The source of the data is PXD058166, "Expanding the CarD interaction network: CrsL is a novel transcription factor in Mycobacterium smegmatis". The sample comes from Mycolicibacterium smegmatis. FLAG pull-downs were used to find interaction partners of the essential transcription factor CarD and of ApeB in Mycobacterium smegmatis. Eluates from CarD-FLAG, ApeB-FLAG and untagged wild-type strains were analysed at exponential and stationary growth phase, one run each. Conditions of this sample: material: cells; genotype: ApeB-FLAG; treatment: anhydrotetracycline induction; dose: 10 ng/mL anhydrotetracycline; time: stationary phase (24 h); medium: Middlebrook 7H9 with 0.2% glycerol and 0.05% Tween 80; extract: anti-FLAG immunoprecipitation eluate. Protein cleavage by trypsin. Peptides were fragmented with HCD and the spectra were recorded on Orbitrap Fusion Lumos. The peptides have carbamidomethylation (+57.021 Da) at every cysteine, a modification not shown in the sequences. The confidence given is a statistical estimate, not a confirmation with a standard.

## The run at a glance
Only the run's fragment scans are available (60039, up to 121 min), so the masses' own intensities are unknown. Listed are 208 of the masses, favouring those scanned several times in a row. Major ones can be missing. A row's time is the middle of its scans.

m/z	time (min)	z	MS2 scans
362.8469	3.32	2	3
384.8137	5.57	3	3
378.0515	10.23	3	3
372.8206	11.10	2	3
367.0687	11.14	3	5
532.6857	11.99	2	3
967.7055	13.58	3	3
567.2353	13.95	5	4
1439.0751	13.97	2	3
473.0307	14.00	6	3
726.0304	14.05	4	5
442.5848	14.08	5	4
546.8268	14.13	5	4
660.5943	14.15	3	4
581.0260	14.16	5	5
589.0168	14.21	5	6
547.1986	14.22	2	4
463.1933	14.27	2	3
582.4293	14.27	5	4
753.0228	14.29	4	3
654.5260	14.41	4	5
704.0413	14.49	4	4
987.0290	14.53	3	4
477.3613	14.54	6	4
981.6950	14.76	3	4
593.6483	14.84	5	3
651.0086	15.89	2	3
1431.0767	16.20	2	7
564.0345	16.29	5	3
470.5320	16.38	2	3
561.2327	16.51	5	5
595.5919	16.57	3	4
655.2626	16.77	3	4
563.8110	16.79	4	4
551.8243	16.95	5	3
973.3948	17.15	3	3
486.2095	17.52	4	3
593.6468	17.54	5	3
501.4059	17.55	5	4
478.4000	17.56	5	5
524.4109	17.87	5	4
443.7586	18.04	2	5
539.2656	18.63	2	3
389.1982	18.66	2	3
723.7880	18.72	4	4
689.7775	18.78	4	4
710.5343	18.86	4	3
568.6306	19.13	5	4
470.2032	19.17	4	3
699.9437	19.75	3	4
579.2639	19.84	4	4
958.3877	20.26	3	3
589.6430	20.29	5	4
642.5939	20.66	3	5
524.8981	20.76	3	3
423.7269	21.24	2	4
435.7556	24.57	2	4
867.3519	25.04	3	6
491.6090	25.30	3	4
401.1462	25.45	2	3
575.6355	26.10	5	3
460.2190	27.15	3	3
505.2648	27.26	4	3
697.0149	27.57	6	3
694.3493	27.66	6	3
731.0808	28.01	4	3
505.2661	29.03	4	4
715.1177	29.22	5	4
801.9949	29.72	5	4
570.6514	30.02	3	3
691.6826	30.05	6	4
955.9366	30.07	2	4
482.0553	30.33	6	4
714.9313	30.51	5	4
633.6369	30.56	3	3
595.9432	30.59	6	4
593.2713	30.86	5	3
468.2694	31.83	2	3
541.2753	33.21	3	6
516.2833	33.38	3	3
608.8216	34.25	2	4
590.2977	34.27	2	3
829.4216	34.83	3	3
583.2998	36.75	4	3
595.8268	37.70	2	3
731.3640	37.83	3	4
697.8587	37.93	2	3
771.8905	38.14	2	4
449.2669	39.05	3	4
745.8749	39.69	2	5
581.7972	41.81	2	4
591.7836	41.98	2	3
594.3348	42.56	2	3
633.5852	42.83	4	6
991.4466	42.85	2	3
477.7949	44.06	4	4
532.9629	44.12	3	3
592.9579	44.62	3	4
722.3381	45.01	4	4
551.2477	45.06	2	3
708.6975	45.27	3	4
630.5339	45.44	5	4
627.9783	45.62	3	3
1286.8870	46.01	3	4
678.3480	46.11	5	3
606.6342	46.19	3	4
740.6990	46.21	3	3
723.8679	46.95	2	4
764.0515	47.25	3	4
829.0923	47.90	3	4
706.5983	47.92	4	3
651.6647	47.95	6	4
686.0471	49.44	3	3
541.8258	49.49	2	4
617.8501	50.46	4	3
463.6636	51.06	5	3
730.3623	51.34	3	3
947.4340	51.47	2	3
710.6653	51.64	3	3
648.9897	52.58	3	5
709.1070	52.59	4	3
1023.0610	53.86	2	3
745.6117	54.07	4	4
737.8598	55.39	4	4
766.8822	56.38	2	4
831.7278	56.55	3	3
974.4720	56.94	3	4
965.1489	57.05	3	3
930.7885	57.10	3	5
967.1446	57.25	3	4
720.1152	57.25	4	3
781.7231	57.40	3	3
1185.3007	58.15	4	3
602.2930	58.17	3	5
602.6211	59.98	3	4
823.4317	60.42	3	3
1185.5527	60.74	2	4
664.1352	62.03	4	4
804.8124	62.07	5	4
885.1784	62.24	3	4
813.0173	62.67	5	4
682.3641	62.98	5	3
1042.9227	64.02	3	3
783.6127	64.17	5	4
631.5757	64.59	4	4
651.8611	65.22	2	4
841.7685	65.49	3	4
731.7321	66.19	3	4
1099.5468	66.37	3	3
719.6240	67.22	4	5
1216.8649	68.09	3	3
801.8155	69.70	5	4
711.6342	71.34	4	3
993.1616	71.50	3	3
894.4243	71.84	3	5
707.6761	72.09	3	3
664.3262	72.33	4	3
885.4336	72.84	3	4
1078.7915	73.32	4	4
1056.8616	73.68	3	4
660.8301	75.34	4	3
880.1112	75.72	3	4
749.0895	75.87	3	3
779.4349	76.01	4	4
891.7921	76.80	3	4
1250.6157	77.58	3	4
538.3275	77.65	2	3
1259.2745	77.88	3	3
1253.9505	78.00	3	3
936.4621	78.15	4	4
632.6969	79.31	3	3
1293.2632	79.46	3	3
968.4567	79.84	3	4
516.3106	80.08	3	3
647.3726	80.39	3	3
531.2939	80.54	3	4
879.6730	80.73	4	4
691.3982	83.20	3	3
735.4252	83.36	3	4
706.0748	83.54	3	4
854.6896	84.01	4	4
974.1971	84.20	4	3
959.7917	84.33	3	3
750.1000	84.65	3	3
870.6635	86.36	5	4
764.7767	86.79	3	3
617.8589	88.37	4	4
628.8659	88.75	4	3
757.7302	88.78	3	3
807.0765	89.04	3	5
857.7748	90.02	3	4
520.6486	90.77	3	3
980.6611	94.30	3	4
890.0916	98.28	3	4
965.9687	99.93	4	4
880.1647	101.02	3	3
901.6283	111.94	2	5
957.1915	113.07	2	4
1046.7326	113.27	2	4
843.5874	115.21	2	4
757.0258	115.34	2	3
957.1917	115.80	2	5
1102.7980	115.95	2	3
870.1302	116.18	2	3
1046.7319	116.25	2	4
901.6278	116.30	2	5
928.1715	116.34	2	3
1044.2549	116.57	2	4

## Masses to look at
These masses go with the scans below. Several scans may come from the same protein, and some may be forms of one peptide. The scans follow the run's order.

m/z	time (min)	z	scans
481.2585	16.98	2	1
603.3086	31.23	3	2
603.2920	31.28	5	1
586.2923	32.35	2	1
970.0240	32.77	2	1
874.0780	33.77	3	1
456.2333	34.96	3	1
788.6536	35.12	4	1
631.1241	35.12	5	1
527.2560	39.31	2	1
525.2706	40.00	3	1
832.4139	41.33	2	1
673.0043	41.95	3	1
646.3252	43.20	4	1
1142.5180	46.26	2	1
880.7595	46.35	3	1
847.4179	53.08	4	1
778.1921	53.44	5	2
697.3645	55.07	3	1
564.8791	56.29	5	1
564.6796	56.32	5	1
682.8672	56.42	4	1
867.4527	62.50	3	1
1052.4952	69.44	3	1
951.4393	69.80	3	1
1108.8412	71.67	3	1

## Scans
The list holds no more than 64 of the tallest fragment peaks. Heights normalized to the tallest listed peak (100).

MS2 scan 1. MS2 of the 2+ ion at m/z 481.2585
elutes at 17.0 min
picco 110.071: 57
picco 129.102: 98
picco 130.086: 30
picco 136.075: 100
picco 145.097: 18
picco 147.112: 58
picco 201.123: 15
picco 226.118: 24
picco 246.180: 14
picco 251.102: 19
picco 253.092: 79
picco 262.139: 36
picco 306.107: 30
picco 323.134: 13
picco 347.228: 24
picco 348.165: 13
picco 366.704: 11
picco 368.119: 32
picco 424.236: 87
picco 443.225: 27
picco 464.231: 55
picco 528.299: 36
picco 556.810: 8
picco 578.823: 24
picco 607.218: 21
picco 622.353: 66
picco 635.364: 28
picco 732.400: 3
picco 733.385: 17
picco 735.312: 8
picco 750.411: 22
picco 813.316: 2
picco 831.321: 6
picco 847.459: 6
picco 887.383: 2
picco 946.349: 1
Peak labels: 147.11 = y1 | 246.18 = y2 | 347.23 = y3 | 622.35 = y5 | 750.41 = y6 | 847.46 = y7 | 424.24 = y7^2+ | 129.10 = y1-H2O | 130.09 = y1-NH3 | 732.40 = y6-H2O | 733.39 = y6-NH3 | 366.70 = y6-H2O^2+ | 323.13 = b3-NH3
Ranking:
* NPQFQTVK (confidence 99%)
Source protein: Extracellular solute-binding protein, family protein 5, putative (MSMEG_0643, A0QQ65)

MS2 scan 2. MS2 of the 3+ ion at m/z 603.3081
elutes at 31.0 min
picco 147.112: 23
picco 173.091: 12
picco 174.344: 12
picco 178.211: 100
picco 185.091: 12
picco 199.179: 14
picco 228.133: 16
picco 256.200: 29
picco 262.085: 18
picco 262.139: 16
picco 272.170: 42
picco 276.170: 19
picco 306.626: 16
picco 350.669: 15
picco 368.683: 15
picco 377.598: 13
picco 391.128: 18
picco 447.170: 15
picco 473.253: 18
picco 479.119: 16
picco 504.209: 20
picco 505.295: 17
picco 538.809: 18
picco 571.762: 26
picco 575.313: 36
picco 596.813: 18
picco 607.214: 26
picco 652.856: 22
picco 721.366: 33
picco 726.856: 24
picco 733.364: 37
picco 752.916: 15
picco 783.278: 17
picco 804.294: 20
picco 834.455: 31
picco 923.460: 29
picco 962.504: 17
Peak labels: 147.11 = y1 | 505.30 = y4 | 721.37 = y6 | 834.46 = y7 | 962.50 = y8 | 652.86 = y11^2+ | 262.09 = b2 | 391.13 = b3 | 504.21 = b4 | 473.25 = y8-NH3^2+ | 447.17 = internal TDET
Ranking:
* M(ox)NELLTQQLTDETKK (confidence 99%)
Source protein: Extracellular solute-binding protein, family protein 5, putative (MSMEG_0643, A0QQ65)

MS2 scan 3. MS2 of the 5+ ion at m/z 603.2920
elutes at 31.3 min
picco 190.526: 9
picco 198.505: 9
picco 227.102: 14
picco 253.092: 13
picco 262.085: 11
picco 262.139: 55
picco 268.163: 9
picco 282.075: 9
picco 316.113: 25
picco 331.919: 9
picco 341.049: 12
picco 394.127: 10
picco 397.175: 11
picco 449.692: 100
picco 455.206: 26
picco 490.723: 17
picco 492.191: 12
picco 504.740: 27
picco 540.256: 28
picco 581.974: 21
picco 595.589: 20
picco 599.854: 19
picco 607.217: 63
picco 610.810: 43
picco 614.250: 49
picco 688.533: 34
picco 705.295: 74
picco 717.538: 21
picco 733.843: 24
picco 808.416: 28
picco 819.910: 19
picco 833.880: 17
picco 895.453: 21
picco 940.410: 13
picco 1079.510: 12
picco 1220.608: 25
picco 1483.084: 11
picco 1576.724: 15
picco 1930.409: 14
Peak labels: 808.42 = y7 | 895.45 = y8 | 1220.61 = y11 | 610.81 = y11^2+ | 733.84 = y13^2+ | 833.88 = y15^2+ | 262.14 = b5^2+ | 455.21 = b9^2+ | 504.74 = b10^2+ | 1079.51 = b11 | 540.26 = b11^2+ | 268.16 = internal VAP | 316.11 = internal GEE
Ranking:
* HAKGEEGAEVAPGLAEDMPEVSPDGKTYK (confidence 90%)
Source protein: Extracellular solute-binding protein, family protein 5, putative (MSMEG_0643, A0QQ65)

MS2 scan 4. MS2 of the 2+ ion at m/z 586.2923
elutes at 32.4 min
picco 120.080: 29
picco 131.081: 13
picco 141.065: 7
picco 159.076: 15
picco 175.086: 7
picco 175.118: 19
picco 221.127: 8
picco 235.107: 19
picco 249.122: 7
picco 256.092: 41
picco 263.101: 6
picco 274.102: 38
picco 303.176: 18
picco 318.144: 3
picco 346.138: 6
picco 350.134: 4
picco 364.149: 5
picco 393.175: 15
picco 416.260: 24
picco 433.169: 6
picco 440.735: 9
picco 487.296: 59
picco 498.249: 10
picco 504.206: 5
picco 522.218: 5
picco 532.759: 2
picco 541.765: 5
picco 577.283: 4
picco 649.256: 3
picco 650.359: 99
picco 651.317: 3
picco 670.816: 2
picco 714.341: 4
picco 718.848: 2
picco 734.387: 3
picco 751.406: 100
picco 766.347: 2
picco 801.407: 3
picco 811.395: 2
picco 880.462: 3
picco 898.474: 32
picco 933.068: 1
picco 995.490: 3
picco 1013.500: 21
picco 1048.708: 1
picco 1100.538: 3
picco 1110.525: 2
Peak labels: 175.12 = y1 | 303.18 = y2 | 416.26 = y3 | 487.30 = y4 | 650.36 = y5 | 751.41 = y6 | 898.47 = y7 | 1013.50 = y8 | 1100.54 = y9 | 159.08 = b2 | 274.10 = b3 | 522.22 = b5 | 880.46 = y7-H2O | 440.74 = y7-H2O^2+ | 995.49 = y8-H2O | 498.25 = y8-H2O^2+ | 541.77 = y9-H2O^2+ | 141.07 = b2-H2O | 256.09 = b3-H2O | 504.21 = b5-H2O | 131.08 = a2 | 577.28 = prec-H2O^2+ | 221.13 = internal FT-CO | 235.11 = internal YA | 249.12 = internal FT | 263.10 = internal DF | 346.14 = internal DFT-H2O | 350.13 = internal SDF | 364.15 = internal DFT | 120.08 = immonium F
Ranking:
* ASDFTYAIQR (confidence 99%)
Source protein: Extracellular solute-binding protein, family protein 5, putative (MSMEG_0643, A0QQ65)

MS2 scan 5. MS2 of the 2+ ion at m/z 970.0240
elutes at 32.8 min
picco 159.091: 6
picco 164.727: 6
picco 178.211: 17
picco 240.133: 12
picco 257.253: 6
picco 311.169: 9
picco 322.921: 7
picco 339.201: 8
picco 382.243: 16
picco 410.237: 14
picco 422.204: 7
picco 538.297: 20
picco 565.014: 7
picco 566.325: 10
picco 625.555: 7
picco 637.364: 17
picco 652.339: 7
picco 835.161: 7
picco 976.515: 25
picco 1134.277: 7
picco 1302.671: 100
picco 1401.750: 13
Peak labels: 976.52 = y10 | 1302.67 = y14 | 1401.75 = y15 | 240.13 = b3 | 311.17 = b4 | 410.24 = b5 | 538.30 = b6 | 637.36 = b7 | 382.24 = a5 | 339.20 = internal PAAV | 566.33 = internal PAAVQV
Ranking:
* APAAVQVPASAPSPAPPSAPR (confidence 90%)
Source protein: Flavin-binding monooxygenase (MSMEI_1992, I7FI54)

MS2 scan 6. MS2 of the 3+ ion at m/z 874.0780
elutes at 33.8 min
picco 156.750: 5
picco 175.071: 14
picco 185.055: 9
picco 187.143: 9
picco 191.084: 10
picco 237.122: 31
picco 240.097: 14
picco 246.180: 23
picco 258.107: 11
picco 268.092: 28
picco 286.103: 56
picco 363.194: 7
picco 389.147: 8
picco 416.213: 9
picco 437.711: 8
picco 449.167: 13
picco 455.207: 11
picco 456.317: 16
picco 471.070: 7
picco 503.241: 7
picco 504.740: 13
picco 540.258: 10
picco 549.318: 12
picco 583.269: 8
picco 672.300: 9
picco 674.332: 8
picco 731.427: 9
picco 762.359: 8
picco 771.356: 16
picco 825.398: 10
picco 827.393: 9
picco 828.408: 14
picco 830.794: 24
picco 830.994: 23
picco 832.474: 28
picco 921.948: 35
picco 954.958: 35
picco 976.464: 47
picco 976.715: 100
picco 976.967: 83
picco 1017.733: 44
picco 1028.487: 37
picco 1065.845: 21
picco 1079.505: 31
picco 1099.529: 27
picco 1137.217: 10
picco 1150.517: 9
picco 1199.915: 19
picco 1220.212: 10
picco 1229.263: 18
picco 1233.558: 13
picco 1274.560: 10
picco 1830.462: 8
Against scan 3, this peptide measures about 392.21 Da lighter. Recurring here: scan 3's b9^2+, b10^2+, b11 and b11^2+. Shifted by that mass: scan 3's y7 to 416.21 (y4 here), y8 to 503.24 (y5 here), y11 to 828.41 (y8 here).
Peak labels: 416.21 = y4 | 503.24 = y5 | 828.41 = y8 | 1274.56 = y12 | 771.36 = y15^2+ | 455.21 = b9^2+ | 504.74 = b10^2+ | 1079.51 = b11 | 540.26 = b11^2+ | 976.46 = y20-NH3^2+ | 1233.56 = y25-NH3^2+ | 762.36 = b8-H2O | 976.97 = y20-NH3^2+ M+1
Ranking:
* HAKGEEGAEVAPGLAEDMPEVSPDGK (confidence 90%)
Source protein: Extracellular solute-binding protein, family protein 5, putative (MSMEG_0643, A0QQ65)

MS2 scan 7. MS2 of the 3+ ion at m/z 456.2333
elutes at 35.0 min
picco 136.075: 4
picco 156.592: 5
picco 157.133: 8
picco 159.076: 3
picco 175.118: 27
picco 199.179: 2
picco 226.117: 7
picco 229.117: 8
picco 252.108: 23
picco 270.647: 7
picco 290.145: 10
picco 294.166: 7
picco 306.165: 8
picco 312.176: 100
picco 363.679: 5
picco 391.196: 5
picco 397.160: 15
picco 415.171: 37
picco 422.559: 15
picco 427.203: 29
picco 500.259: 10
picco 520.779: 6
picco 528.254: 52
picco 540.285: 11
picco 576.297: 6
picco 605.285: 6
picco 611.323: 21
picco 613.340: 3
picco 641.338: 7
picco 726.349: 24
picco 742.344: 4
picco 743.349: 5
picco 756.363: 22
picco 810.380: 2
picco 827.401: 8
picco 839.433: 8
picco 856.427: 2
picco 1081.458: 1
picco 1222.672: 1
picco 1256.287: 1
Peak labels: 175.12 = y1 | 312.18 = y2 | 156.59 = y2^2+ | 427.20 = y3 | 540.29 = y4 | 270.65 = y4^2+ | 611.32 = y5 | 306.17 = y5^2+ | 726.35 = y6 | 363.68 = y6^2+ | 839.43 = y7 | 252.11 = b2 | 415.17 = b3 | 528.25 = b4 | 641.34 = b5 | 756.36 = b6 | 827.40 = b7 | 294.17 = y2-H2O | 397.16 = b3-H2O | 810.38 = b7-NH3 | 500.26 = a4 | 613.34 = a5 | 229.12 = internal LD | 391.20 = internal NYL | 136.08 = immonium Y
Ranking:
* HNYLLDAIDHR (confidence 99%)
Source protein: Flavin-binding monooxygenase (MSMEI_1992, I7FI54)

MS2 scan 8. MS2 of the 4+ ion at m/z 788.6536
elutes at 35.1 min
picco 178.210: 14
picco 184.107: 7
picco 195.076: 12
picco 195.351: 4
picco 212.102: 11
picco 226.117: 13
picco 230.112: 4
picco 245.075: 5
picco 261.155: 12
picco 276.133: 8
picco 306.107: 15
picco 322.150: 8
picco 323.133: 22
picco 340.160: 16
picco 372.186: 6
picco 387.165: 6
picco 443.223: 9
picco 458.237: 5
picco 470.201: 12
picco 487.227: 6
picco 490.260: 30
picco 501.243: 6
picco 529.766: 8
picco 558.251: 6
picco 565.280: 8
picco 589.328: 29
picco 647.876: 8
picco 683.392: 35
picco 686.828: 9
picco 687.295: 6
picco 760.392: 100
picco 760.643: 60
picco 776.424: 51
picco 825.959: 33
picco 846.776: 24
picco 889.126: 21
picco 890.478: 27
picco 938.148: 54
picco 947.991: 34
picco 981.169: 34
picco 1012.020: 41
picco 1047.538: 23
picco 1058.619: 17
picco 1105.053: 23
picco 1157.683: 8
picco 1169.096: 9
Peak labels: 261.16 = y2 | 490.26 = y4 | 589.33 = y5 | 1058.62 = y9 | 1157.68 = y10 | 647.88 = y11^2+ | 683.39 = y12^2+ | 776.42 = y14^2+ | 825.96 = y15^2+ | 890.48 = y16^2+ | 947.99 = y17^2+ | 1012.02 = y19^2+ | 1047.54 = y20^2+ | 1105.05 = y21^2+ | 1169.10 = y22^2+ | 889.13 = y25^3+ | 938.15 = y26^3+ | 212.10 = b2 | 340.16 = b3 | 487.23 = b4 | 529.77 = b9^2+ | 565.28 = b10^2+ | 686.83 = b13^2+ | 372.19 = y3-NH3 | 195.08 = b2-NH3 | 322.15 = b3-H2O | 323.13 = b3-NH3 | 470.20 = b4-NH3 | 184.11 = a2 | 226.12 = internal PQ | 230.11 = internal QT | 245.08 = internal DE | 276.13 = internal QF | 443.22 = internal VTQN | 501.24 = internal PQFQ
Ranking:
* NPQFQTVKDAGADEVADAHVDKIIVTQNK (confidence 99%)
Source protein: Extracellular solute-binding protein, family protein 5, putative (MSMEG_0643, A0QQ65)

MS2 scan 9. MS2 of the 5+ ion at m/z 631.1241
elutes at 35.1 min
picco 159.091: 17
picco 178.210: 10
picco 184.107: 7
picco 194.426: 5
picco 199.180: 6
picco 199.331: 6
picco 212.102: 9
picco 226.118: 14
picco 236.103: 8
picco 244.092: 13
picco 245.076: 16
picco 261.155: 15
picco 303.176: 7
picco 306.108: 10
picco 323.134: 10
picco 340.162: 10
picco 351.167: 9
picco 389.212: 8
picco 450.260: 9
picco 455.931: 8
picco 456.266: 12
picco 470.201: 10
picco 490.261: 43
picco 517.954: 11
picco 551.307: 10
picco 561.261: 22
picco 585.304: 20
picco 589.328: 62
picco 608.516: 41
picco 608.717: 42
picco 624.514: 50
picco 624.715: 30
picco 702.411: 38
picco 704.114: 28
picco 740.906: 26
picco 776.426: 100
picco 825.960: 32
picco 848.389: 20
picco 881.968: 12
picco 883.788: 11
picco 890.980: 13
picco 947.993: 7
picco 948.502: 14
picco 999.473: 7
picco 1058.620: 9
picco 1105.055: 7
The same neutral mass as scan 8, at another charge and at about the same time. Shared peaks include that scan's y2, y4, y5, y9, y14^2+, y15^2+, y17^2+ and y21^2+.
Peak labels: 261.16 = y2 | 389.21 = y3 | 490.26 = y4 | 589.33 = y5 | 702.41 = y6 | 1058.62 = y9 | 455.93 = y12^3+ | 740.91 = y13^2+ | 776.43 = y14^2+ | 517.95 = y14^3+ | 825.96 = y15^2+ | 947.99 = y17^2+ | 1105.06 = y21^2+ | 212.10 = b2 | 340.16 = b3 | 881.97 = y16-NH3^2+ | 323.13 = b3-NH3 | 470.20 = b4-NH3 | 184.11 = a2 | 226.12 = internal PQ | 244.09 = internal DAG | 245.08 = internal DE | 456.27 = y12^3+ M+1 | 948.50 = y17^2+ M+1
Ranking:
* NPQFQTVKDAGADEVADAHVDKIIVTQNK (confidence 99%)
Source protein: Extracellular solute-binding protein, family protein 5, putative (MSMEG_0643, A0QQ65)

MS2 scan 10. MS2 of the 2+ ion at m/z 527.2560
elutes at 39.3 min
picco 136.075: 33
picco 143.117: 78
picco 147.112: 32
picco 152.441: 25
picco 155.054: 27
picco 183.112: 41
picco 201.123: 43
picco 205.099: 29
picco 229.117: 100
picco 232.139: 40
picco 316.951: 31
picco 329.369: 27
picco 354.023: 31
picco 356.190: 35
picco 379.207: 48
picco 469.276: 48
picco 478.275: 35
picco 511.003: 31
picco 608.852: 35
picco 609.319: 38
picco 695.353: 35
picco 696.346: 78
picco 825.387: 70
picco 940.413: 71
Peak labels: 232.14 = y2 | 379.21 = y3 | 478.28 = y4 | 609.32 = y5 | 696.35 = y6 | 825.39 = y7 | 940.41 = y8 | 229.12 = b2 | 201.12 = a2
Ranking:
* IDESMVFGR (confidence 99%)
Source protein: Flavin-binding monooxygenase (MSMEI_1992, I7FI54)

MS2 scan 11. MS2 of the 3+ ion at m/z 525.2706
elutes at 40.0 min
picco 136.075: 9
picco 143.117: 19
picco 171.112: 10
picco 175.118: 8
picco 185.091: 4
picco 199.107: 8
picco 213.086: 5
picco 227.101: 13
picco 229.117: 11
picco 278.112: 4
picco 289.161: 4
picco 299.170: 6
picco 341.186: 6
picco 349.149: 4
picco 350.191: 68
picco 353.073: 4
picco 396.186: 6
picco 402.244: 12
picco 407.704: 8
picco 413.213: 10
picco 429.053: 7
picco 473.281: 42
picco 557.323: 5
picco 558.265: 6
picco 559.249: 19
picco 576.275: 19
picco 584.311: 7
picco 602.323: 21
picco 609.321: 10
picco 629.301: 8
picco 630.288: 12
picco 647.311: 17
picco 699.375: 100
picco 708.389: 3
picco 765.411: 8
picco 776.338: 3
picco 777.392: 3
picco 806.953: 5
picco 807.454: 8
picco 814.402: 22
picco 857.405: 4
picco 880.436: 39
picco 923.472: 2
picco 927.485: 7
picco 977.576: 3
Peak labels: 175.12 = y1 | 289.16 = y2 | 402.24 = y3 | 473.28 = y4 | 602.32 = y5 | 699.38 = y6 | 350.19 = y6^2+ | 814.40 = y7 | 407.70 = y7^2+ | 927.49 = y8 | 299.17 = b3 | 413.21 = b4 | 576.28 = b5 | 647.31 = b6 | 584.31 = y5-H2O | 341.19 = y6-H2O^2+ | 396.19 = b4-NH3 | 558.27 = b5-H2O | 559.25 = b5-NH3 | 629.30 = b6-H2O | 630.29 = b6-NH3 | 857.41 = b8-H2O | 143.12 = internal AV-CO | 171.11 = internal AV | 185.09 = internal DP-CO | 199.11 = internal PE-CO | 213.09 = internal DP | 227.10 = internal PE | 229.12 = internal ID | 278.11 = internal NY | 349.15 = internal NYA | 136.08 = immonium Y
Ranking:
* QAVNYAIDPEALNR (confidence 99%)
Source protein: Extracellular solute-binding protein, family protein 5, putative (MSMEG_0643, A0QQ65)

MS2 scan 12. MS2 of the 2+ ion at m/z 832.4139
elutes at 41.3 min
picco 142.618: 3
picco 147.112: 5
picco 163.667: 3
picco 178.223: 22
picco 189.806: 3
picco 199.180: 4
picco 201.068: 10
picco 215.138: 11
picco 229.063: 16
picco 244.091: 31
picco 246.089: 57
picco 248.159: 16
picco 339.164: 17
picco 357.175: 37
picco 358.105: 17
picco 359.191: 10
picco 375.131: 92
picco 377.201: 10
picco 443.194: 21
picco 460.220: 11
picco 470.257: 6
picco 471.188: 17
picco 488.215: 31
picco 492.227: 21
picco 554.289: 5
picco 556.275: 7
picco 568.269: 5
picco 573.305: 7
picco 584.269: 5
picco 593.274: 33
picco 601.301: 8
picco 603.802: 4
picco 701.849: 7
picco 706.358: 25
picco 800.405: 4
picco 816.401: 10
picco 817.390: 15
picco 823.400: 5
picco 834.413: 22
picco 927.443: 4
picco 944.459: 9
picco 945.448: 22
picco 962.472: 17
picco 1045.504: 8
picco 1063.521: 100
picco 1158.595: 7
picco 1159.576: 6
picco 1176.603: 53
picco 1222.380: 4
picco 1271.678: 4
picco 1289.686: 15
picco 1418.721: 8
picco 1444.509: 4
Peak labels: 147.11 = y1 | 248.16 = y2 | 377.20 = y3 | 492.23 = y4 | 593.27 = y5 | 706.36 = y6 | 834.41 = y7 | 962.47 = y8 | 1063.52 = y9 | 1176.60 = y10 | 1289.69 = y11 | 1418.72 = y12 | 246.09 = b2 | 375.13 = b3 | 488.22 = b4 | 601.30 = b5 | 359.19 = y3-H2O | 816.40 = y7-H2O | 817.39 = y7-NH3 | 944.46 = y8-H2O | 945.45 = y8-NH3 | 1045.50 = y9-H2O | 1158.60 = y10-H2O | 1159.58 = y10-NH3 | 1271.68 = y11-H2O | 229.06 = b2-NH3 | 358.11 = b3-NH3 | 471.19 = b4-NH3 | 584.27 = b5-NH3 | 460.22 = a4 | 573.31 = a5 | 823.40 = prec-H2O^2+ | 215.14 = internal LT | 244.09 = internal NE | 339.16 = internal NEL-H2O | 357.18 = internal NEL | 470.26 = internal NELL
Ranking:
* MNELLTQQLTDETK (confidence 99%)
Source protein: Extracellular solute-binding protein, family protein 5, putative (MSMEG_0643, A0QQ65)

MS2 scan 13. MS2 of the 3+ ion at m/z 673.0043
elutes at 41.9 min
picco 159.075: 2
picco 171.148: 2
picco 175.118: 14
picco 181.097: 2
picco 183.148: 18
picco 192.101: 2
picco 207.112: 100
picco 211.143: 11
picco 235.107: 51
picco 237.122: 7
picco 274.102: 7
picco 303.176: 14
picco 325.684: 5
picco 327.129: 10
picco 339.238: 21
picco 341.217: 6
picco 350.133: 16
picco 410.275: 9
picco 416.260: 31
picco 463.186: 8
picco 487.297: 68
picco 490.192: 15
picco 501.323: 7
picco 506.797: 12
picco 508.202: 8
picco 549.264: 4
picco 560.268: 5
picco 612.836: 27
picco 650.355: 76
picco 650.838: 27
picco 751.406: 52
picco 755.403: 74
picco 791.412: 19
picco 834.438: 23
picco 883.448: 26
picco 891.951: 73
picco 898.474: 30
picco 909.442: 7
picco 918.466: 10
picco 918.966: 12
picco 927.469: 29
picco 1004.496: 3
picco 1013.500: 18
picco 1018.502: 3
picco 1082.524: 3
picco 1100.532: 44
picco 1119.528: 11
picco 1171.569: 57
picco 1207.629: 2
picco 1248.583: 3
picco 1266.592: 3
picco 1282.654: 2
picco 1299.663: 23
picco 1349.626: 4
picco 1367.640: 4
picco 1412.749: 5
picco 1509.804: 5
Relative to scan 4, this peptide measures about 845.42 Da heavier. Shared peaks include that scan's y2, y3, y4, y5, y6, y7, y8 and y9. Moved by the same mass: that scan's b2 to 1004.50 (b10 here), b3 to 1119.53 (b11 here), b5 to 1367.64 (b13 here).
Peak labels: 175.12 = y1 | 303.18 = y2 | 416.26 = y3 | 487.30 = y4 | 650.36 = y5 | 325.68 = y5^2+ | 751.41 = y6 | 898.47 = y7 | 1013.50 = y8 | 1100.53 = y9 | 1171.57 = y10 | 1299.66 = y11 | 1412.75 = y12 | 1509.80 = y13 | 755.40 = y13^2+ | 834.44 = y15^2+ | 891.95 = y16^2+ | 927.47 = y17^2+ | 235.11 = b2 | 350.13 = b3 | 508.20 = b5 | 1004.50 = b10 | 1119.53 = b11 | 560.27 = b11^2+ | 1266.59 = b12 | 1367.64 = b13 | 1082.52 = y9-H2O | 918.47 = y17-H2O^2+ | 490.19 = b5-H2O | 1248.58 = b12-H2O | 1349.63 = b13-H2O | 207.11 = a2 | 159.08 = internal GT | 183.15 = internal PI-CO | 211.14 = internal PI | 274.10 = internal DGT | 339.24 = internal PIK | 410.28 = internal PIKA | 918.97 = y17-H2O^2+ M+1
Ranking:
* YADGTPIKASDFTYAIQR (confidence 99%)
Source protein: Extracellular solute-binding protein, family protein 5, putative (MSMEG_0643, A0QQ65)

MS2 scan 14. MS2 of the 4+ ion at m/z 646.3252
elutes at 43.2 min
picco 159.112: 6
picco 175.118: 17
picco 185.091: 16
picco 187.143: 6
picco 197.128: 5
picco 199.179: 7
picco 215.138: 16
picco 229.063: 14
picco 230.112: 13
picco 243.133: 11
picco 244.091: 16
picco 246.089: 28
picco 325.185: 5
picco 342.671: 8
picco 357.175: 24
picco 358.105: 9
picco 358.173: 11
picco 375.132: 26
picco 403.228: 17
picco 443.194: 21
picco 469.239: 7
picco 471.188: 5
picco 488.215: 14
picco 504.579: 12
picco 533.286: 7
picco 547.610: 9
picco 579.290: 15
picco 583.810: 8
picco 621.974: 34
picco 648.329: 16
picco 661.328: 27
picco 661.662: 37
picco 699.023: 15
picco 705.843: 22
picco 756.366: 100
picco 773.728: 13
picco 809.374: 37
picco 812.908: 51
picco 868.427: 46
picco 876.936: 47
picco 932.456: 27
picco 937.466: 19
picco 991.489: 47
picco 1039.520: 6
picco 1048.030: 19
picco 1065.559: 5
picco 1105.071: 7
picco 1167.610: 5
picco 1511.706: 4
Against scan 12, the neutral mass is about 918.46 Da heavier. Recurring here: scan 12's b2, b3 and b4. Shifted by that mass: scan 12's y1 to 1065.56 (y9 here).
Peak labels: 175.12 = y1 | 403.23 = y3 | 809.37 = y7 | 937.47 = y8 | 469.24 = y8^2+ | 1065.56 = y9 | 533.29 = y9^2+ | 583.81 = y10^2+ | 648.33 = y11^2+ | 705.84 = y12^2+ | 756.37 = y13^2+ | 504.58 = y13^3+ | 812.91 = y14^2+ | 876.94 = y15^2+ | 991.49 = y17^2+ | 661.33 = y17^3+ | 1048.03 = y18^2+ | 699.02 = y18^3+ | 246.09 = b2 | 375.13 = b3 | 488.22 = b4 | 868.43 = y15-NH3^2+ | 932.46 = y16-NH3^2+ | 1039.52 = y18-NH3^2+ | 229.06 = b2-NH3 | 358.11 = b3-NH3 | 471.19 = b4-NH3 | 187.14 = internal LT-CO | 197.13 = internal LT-H2O | 215.14 = internal LT | 230.11 = internal TQ | 243.13 = internal EL | 244.09 = internal NE | 357.18 = internal NEL | 661.66 = y17^3+ M+1
Ranking:
* MNELLTQQLTDETKKGYADLDR (confidence 99%)
Source protein: Extracellular solute-binding protein, family protein 5, putative (MSMEG_0643, A0QQ65)

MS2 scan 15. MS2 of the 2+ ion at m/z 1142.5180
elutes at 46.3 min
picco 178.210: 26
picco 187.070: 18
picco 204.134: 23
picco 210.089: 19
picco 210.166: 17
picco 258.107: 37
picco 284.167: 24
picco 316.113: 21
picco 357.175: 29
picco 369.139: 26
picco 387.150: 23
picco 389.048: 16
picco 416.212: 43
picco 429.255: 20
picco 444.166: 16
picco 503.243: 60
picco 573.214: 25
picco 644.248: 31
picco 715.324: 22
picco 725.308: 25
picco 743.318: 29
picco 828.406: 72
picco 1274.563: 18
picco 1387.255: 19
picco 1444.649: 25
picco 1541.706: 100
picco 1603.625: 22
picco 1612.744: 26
Against scan 6, this peptide measures about 336.19 Da lighter. Recurring here: scan 6's y4, y5, y8 and y12. Shifted by that mass: that scan's b11 to 743.32 (b8 here).
Peak labels: 204.13 = y2 | 416.21 = y4 | 503.24 = y5 | 828.41 = y8 | 1274.56 = y12 | 1444.65 = y14 | 1541.71 = y15 | 1612.74 = y16 | 187.07 = b2 | 316.11 = b3 | 444.17 = b5 | 573.21 = b6 | 743.32 = b8 | 725.31 = b8-H2O | 715.32 = a8 | 258.11 = internal EGA | 357.18 = internal GAEV | 387.15 = internal EEGA
Ranking:
* GEEGAEVAPGLAEDMPEVSPDGK (confidence 98%)
Source protein: Extracellular solute-binding protein, family protein 5, putative (MSMEG_0643, A0QQ65)

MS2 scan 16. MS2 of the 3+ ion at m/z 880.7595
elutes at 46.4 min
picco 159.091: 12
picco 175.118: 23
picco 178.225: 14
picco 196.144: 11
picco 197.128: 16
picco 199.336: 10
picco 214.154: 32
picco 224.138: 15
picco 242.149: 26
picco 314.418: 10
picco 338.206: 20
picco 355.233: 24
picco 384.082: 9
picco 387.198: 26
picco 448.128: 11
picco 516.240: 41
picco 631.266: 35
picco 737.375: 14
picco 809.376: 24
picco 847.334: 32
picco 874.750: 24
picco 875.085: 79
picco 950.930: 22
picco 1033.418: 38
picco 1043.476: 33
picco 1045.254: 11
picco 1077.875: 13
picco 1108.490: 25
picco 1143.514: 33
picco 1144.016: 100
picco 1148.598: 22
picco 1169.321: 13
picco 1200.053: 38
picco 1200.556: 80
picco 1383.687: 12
Peak labels: 175.12 = y1 | 387.20 = y3 | 516.24 = y4 | 631.27 = y5 | 847.33 = y7 | 1033.42 = y8 | 809.38 = y13^2+ | 950.93 = y16^2+ | 1043.48 = y18^2+ | 1143.51 = y20^2+ | 1200.05 = y21^2+ | 242.15 = b2 | 355.23 = b3 | 224.14 = b2-H2O | 338.21 = b3-NH3 | 214.15 = a2 | 874.75 = prec-H2O^3+ | 875.09 = prec-NH3^3+ | 159.09 = immonium W | 1200.56 = y21^2+ M+1
Ranking:
* QLIAEANPADRDITVWTDDEPDR (confidence 99%)
Source protein: Extracellular solute-binding protein, family protein 5, putative (MSMEG_0643, A0QQ65)

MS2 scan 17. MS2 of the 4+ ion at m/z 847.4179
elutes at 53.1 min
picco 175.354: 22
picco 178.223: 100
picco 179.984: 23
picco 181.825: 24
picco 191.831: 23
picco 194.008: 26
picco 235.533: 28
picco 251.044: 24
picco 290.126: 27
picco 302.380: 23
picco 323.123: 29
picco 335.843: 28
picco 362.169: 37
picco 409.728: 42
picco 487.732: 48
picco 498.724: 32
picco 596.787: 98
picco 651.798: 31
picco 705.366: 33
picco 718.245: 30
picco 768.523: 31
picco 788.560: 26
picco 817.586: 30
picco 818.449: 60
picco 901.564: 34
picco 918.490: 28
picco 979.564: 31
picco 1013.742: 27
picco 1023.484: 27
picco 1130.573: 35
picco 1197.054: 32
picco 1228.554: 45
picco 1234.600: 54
Peak labels: 362.17 = y6^2+ | 487.73 = y9^2+ | 1228.55 = y22^2+ | 705.37 = b6 | 818.45 = b7 | 409.73 = b7^2+
Ranking:
* LHPTQQILPPGMPGYEEFTLYPGPDM(ox)DKAK (confidence 55%)
* something else (confidence 45%)
Source protein: Extracellular solute-binding protein, family protein 5, putative (MSMEG_0643, A0QQ65), if the peptide is right

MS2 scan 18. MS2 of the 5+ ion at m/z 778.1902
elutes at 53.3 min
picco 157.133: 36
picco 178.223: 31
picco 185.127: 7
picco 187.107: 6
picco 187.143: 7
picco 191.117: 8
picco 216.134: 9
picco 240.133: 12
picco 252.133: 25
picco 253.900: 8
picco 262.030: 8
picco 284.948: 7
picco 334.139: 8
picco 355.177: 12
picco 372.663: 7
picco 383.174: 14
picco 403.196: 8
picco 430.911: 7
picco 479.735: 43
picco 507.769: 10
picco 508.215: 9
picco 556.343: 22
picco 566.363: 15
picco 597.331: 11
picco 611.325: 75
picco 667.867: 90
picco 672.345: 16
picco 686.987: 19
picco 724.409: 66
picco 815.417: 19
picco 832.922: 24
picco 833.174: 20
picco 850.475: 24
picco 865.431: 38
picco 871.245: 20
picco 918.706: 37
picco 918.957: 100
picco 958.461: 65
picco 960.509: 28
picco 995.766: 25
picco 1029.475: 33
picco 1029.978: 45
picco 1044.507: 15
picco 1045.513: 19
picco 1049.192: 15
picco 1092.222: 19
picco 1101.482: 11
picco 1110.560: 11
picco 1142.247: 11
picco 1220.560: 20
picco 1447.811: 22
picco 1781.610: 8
Peak labels: 958.46 = y9 | 479.74 = y9^2+ | 1029.48 = y18^2+ | 1220.56 = y22^2+ | 611.33 = b11^2+ | 667.87 = b12^2+ | 1447.81 = b13 | 724.41 = b13^2+ | 252.13 = internal PPG | 383.17 = internal PPGM | 1029.98 = y18^2+ M+1
Ranking:
* VFGGRLHPTQQILPPGMPGYEEFTLYPGPDMDKAK (confidence 60%)
* something else (confidence 40%)
Source protein: Extracellular solute-binding protein, family protein 5, putative (MSMEG_0643, A0QQ65), if the peptide is right

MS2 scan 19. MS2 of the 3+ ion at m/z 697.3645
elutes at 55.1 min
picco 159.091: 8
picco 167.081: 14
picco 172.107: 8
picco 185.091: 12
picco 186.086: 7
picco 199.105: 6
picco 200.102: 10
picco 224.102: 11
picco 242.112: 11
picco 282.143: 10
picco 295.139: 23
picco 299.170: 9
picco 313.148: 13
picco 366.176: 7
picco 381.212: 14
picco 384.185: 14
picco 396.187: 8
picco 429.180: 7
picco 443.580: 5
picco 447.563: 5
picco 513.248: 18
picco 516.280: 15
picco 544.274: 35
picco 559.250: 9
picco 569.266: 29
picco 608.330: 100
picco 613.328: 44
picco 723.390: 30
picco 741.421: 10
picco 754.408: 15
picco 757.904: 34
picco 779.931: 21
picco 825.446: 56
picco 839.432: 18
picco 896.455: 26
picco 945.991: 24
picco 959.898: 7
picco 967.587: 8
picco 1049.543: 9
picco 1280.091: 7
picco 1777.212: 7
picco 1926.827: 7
Peak labels: 608.33 = y11^2+ | 757.90 = y14^2+ | 839.43 = y15^2+ | 896.46 = y16^2+ | 945.99 = y17^2+ | 200.10 = b2 | 299.17 = b3 | 282.14 = b3-NH3 | 396.19 = b4-NH3 | 559.25 = b5-NH3 | 172.11 = a2
Ranking:
* QAVNYAIDPEALNRVFGGR (confidence 90%)
Source protein: Extracellular solute-binding protein, family protein 5, putative (MSMEG_0643, A0QQ65)

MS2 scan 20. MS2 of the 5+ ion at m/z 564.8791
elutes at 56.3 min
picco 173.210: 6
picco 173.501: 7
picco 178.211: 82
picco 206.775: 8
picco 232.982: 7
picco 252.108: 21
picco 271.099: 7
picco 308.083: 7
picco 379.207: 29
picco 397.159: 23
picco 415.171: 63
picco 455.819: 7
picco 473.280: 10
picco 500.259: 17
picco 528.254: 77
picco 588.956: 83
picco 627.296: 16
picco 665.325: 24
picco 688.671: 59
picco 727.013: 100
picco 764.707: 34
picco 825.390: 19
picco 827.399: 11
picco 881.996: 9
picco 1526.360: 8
Peak labels: 379.21 = y3 | 825.39 = y7 | 588.96 = y14^3+ | 627.30 = y15^3+ | 688.67 = y17^3+ | 727.01 = y18^3+ | 764.71 = y19^3+ | 252.11 = b2 | 415.17 = b3 | 528.25 = b4 | 827.40 = b7 | 397.16 = b3-H2O | 500.26 = a4
Ranking:
* HNYLLDAIDHRFDRIDESMVFGR via the M+1 peak (confidence 90%)
Source protein: Flavin-binding monooxygenase (MSMEI_1992, I7FI54)

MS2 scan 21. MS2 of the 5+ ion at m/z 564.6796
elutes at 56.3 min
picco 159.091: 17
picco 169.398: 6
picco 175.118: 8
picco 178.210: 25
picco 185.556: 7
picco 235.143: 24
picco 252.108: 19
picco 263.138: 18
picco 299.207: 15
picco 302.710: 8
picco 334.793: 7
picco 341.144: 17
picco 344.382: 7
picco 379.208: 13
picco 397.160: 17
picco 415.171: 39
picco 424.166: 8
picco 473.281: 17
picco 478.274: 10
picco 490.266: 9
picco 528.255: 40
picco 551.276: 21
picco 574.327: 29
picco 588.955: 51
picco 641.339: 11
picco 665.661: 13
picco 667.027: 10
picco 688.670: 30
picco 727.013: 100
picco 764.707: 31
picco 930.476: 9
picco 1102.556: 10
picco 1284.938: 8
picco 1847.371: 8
Relative to scan 7, the neutral mass is about 1452.68 Da heavier. The peaks in common include scan 7's b2, b3, b4, b5 and y1.
Peak labels: 175.12 = y1 | 379.21 = y3 | 478.27 = y4 | 588.96 = y14^3+ | 688.67 = y17^3+ | 727.01 = y18^3+ | 764.71 = y19^3+ | 252.11 = b2 | 415.17 = b3 | 528.26 = b4 | 641.34 = b5 | 665.66 = b16^3+ | 397.16 = b3-H2O
Ranking:
* HNYLLDAIDHRFDRIDESMVFGR (confidence 90%)
Source protein: Flavin-binding monooxygenase (MSMEI_1992, I7FI54)

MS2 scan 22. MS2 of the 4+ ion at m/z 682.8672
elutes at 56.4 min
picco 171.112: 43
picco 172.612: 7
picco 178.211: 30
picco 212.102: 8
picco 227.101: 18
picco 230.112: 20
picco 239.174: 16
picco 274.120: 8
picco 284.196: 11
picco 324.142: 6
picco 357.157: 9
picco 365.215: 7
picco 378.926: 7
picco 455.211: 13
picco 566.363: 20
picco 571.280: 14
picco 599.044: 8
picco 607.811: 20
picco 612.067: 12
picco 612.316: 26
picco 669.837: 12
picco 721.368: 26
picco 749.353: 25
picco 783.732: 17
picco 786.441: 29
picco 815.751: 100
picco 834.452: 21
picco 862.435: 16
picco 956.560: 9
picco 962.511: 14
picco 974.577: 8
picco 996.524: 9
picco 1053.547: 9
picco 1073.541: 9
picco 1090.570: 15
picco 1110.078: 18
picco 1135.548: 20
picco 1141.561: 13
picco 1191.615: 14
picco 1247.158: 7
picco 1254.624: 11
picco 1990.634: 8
Compared with scan 2, the neutral mass is about 920.54 Da heavier. Recurring here: that scan's y6, y7 and y8.
Peak labels: 721.37 = y6 | 834.45 = y7 | 962.51 = y8 | 1090.57 = y9 | 1191.62 = y10 | 1110.08 = y19^2+ | 815.75 = y21^3+ | 612.07 = y21^4+ | 171.11 = b2 | 284.20 = b3 | 1073.54 = y9-NH3 | 455.21 = internal PELD | 612.32 = y21^4+ M+1
Ranking:
* VAIPELDAKMNELLTQQLTDETKK (confidence 90%)
Source protein: Extracellular solute-binding protein, family protein 5, putative (MSMEG_0643, A0QQ65)

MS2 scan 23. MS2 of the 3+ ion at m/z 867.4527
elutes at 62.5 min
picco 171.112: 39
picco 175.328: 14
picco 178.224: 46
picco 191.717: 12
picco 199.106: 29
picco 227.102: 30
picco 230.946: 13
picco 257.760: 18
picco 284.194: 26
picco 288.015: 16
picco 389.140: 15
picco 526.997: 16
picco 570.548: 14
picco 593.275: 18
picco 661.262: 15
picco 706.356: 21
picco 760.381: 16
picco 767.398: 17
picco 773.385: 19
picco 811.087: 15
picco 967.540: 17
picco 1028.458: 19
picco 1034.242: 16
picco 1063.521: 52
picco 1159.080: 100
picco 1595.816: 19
Relative to scan 22, the neutral mass is about 128.10 Da lighter. The peaks in common include that scan's b2 and b3. Moved by the same mass: scan 22's y6 to 593.28 (y5 here), y7 to 706.36 (y6 here), y10 to 1063.52 (y9 here).
Peak labels: 593.28 = y5 | 706.36 = y6 | 1063.52 = y9 | 1159.08 = y20^2+ | 171.11 = b2 | 284.19 = b3 | 199.11 = internal PE-CO | 227.10 = internal PE
Ranking:
* VAIPELDAKMNELLTQQLTDETK (confidence 60%)
* something else (confidence 40%)
Source protein: Extracellular solute-binding protein, family protein 5, putative (MSMEG_0643, A0QQ65), if the peptide is right

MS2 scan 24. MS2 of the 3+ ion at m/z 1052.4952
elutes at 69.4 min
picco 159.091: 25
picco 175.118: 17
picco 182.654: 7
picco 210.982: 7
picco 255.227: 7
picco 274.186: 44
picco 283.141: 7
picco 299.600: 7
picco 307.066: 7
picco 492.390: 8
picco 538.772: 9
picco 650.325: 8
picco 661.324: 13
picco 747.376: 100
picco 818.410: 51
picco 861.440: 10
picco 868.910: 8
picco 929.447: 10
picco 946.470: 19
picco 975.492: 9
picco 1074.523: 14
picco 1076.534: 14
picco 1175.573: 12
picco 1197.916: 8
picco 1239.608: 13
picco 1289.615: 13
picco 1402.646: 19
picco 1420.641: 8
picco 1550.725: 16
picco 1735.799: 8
Peak labels: 175.12 = y1 | 274.19 = y2 | 650.33 = y5 | 747.38 = y6 | 818.41 = y7 | 946.47 = y8 | 1074.52 = y9 | 1175.57 = y10 | 1289.62 = y11 | 1420.64 = y12 | 661.32 = b5 | 861.44 = b7 | 975.49 = b8 | 1076.53 = b9 | 538.77 = b9^2+ | 1239.61 = b10 | 1402.65 = b11 | 1735.80 = b13 | 929.45 = y8-NH3 | 159.09 = immonium W
Ranking:
* FRLEDSINTYYFWMNTQQAPFNDVR (confidence 99%)
Source protein: Extracellular solute-binding protein, family protein 5, putative (MSMEG_0643, A0QQ65)

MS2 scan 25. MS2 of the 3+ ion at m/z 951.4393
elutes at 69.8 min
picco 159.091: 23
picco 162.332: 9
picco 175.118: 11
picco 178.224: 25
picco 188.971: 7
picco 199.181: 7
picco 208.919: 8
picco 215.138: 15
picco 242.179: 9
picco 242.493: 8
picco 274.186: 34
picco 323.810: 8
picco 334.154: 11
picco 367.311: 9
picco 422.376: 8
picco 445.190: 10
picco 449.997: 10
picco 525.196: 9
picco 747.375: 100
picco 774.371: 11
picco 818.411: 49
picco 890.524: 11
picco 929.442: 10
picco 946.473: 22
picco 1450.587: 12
Relative to scan 24, this peptide measures about 303.17 Da lighter. The peaks in common include that scan's y1, y2, y6, y7 and y8.
Peak labels: 175.12 = y1 | 274.19 = y2 | 747.38 = y6 | 818.41 = y7 | 946.47 = y8 | 445.19 = b4 | 929.44 = y8-NH3 | 215.14 = a2 | 334.15 = internal FW | 159.09 = immonium W
Ranking:
* LEDSINTYYFWMNTQQAPFNDVR (confidence 90%)
Source protein: Extracellular solute-binding protein, family protein 5, putative (MSMEG_0643, A0QQ65)

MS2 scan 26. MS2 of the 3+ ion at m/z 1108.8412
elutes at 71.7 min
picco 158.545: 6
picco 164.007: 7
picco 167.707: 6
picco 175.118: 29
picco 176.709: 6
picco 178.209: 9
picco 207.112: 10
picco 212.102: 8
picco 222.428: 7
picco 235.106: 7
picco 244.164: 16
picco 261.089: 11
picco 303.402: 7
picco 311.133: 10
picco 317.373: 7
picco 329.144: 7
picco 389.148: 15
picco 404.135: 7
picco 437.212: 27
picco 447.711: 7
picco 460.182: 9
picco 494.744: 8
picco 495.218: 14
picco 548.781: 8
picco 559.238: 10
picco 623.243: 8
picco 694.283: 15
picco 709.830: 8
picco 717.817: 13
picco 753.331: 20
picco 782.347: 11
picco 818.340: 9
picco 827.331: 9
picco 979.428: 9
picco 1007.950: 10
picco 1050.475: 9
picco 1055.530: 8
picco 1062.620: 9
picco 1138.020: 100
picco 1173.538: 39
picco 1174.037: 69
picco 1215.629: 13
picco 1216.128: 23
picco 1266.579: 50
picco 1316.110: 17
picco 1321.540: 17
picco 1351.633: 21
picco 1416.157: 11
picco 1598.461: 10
Peak labels: 175.12 = y1 | 437.21 = y3 | 1138.02 = y19^2+ | 1173.54 = y20^2+ | 1266.58 = y21^2+ | 1316.11 = y22^2+ | 1351.63 = y23^2+ | 235.11 = b2 | 623.24 = b5 | 694.28 = b6 | 979.43 = b8 | 1050.48 = b9 | 207.11 = a2 | 261.09 = internal ME | 311.13 = internal EQA-H2O | 329.14 = internal EQA | 389.15 = internal MEQ | 460.18 = internal MEQA | 1174.04 = y20^2+ M+1
Ranking:
* AYMEQAVWAPYGNEQLATFLSDRMDFDR (confidence 90%)
Source protein: Extracellular solute-binding protein, family protein 5, putative (MSMEG_0643, A0QQ65)

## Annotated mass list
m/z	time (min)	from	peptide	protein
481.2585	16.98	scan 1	NPQFQTVK	Extracellular solute-binding protein, family protein 5, putative (A0QQ65)
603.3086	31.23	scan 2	M(ox)NELLTQQLTDETKK	Extracellular solute-binding protein, family protein 5, putative (A0QQ65)
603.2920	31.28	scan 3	HAKGEEGAEVAPGLAEDMPEVSPDGKTYK	Extracellular solute-binding protein, family protein 5, putative (A0QQ65)
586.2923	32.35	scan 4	ASDFTYAIQR	Extracellular solute-binding protein, family protein 5, putative (A0QQ65)
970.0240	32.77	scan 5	APAAVQVPASAPSPAPPSAPR	Flavin-binding monooxygenase (I7FI54)
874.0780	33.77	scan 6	HAKGEEGAEVAPGLAEDMPEVSPDGK	Extracellular solute-binding protein, family protein 5, putative (A0QQ65)
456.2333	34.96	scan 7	HNYLLDAIDHR	Flavin-binding monooxygenase (I7FI54)
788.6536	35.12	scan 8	NPQFQTVKDAGADEVADAHVDKIIVTQNK	Extracellular solute-binding protein, family protein 5, putative (A0QQ65)
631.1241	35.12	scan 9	NPQFQTVKDAGADEVADAHVDKIIVTQNK	Extracellular solute-binding protein, family protein 5, putative (A0QQ65)
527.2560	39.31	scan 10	IDESMVFGR	Flavin-binding monooxygenase (I7FI54)
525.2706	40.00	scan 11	QAVNYAIDPEALNR	Extracellular solute-binding protein, family protein 5, putative (A0QQ65)
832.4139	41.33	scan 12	MNELLTQQLTDETK	Extracellular solute-binding protein, family protein 5, putative (A0QQ65)
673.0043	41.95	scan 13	YADGTPIKASDFTYAIQR	Extracellular solute-binding protein, family protein 5, putative (A0QQ65)
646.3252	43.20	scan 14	MNELLTQQLTDETKKGYADLDR	Extracellular solute-binding protein, family protein 5, putative (A0QQ65)
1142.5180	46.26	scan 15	GEEGAEVAPGLAEDMPEVSPDGK	Extracellular solute-binding protein, family protein 5, putative (A0QQ65)
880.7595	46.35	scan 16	QLIAEANPADRDITVWTDDEPDR	Extracellular solute-binding protein, family protein 5, putative (A0QQ65)
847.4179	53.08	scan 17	LHPTQQILPPGMPGYEEFTLYPGPDM(ox)DKAK (uncertain)	Extracellular solute-binding protein, family protein 5, putative (A0QQ65), if the peptide is right
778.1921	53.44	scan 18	VFGGRLHPTQQILPPGMPGYEEFTLYPGPDMDKAK (uncertain)	Extracellular solute-binding protein, family protein 5, putative (A0QQ65), if the peptide is right
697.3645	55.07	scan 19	QAVNYAIDPEALNRVFGGR	Extracellular solute-binding protein, family protein 5, putative (A0QQ65)
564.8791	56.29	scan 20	HNYLLDAIDHRFDRIDESMVFGR via the M+1 peak	Flavin-binding monooxygenase (I7FI54)
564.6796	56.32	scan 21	HNYLLDAIDHRFDRIDESMVFGR	Flavin-binding monooxygenase (I7FI54)
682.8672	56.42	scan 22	VAIPELDAKMNELLTQQLTDETKK	Extracellular solute-binding protein, family protein 5, putative (A0QQ65)
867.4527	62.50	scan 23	VAIPELDAKMNELLTQQLTDETK (uncertain)	Extracellular solute-binding protein, family protein 5, putative (A0QQ65), if the peptide is right
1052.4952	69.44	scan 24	FRLEDSINTYYFWMNTQQAPFNDVR	Extracellular solute-binding protein, family protein 5, putative (A0QQ65)
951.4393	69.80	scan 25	LEDSINTYYFWMNTQQAPFNDVR	Extracellular solute-binding protein, family protein 5, putative (A0QQ65)
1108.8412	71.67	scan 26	AYMEQAVWAPYGNEQLATFLSDRMDFDR	Extracellular solute-binding protein, family protein 5, putative (A0QQ65)

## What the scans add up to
- Scans 1, 2, 3, 4, 6, 8, 9, 11, 12, 13, 14, 15, 16, 19, 22, 24, 25 and 26: 17 peptides of Extracellular solute-binding protein, family protein 5, putative (MSMEG_0643, A0QQ65). These scans cover residues 80-108, 117-134, 235-263, 300-324, 327-345, 376-398 and 476-534 of its 551 residues. Scans 17, 18 and 23 may belong here too.
- Scans 5, 7, 10, 20 and 21: 4 peptides of Flavin-binding monooxygenase (MSMEI_1992, I7FI54). These scans cover residues 465-508 of its 519 residues.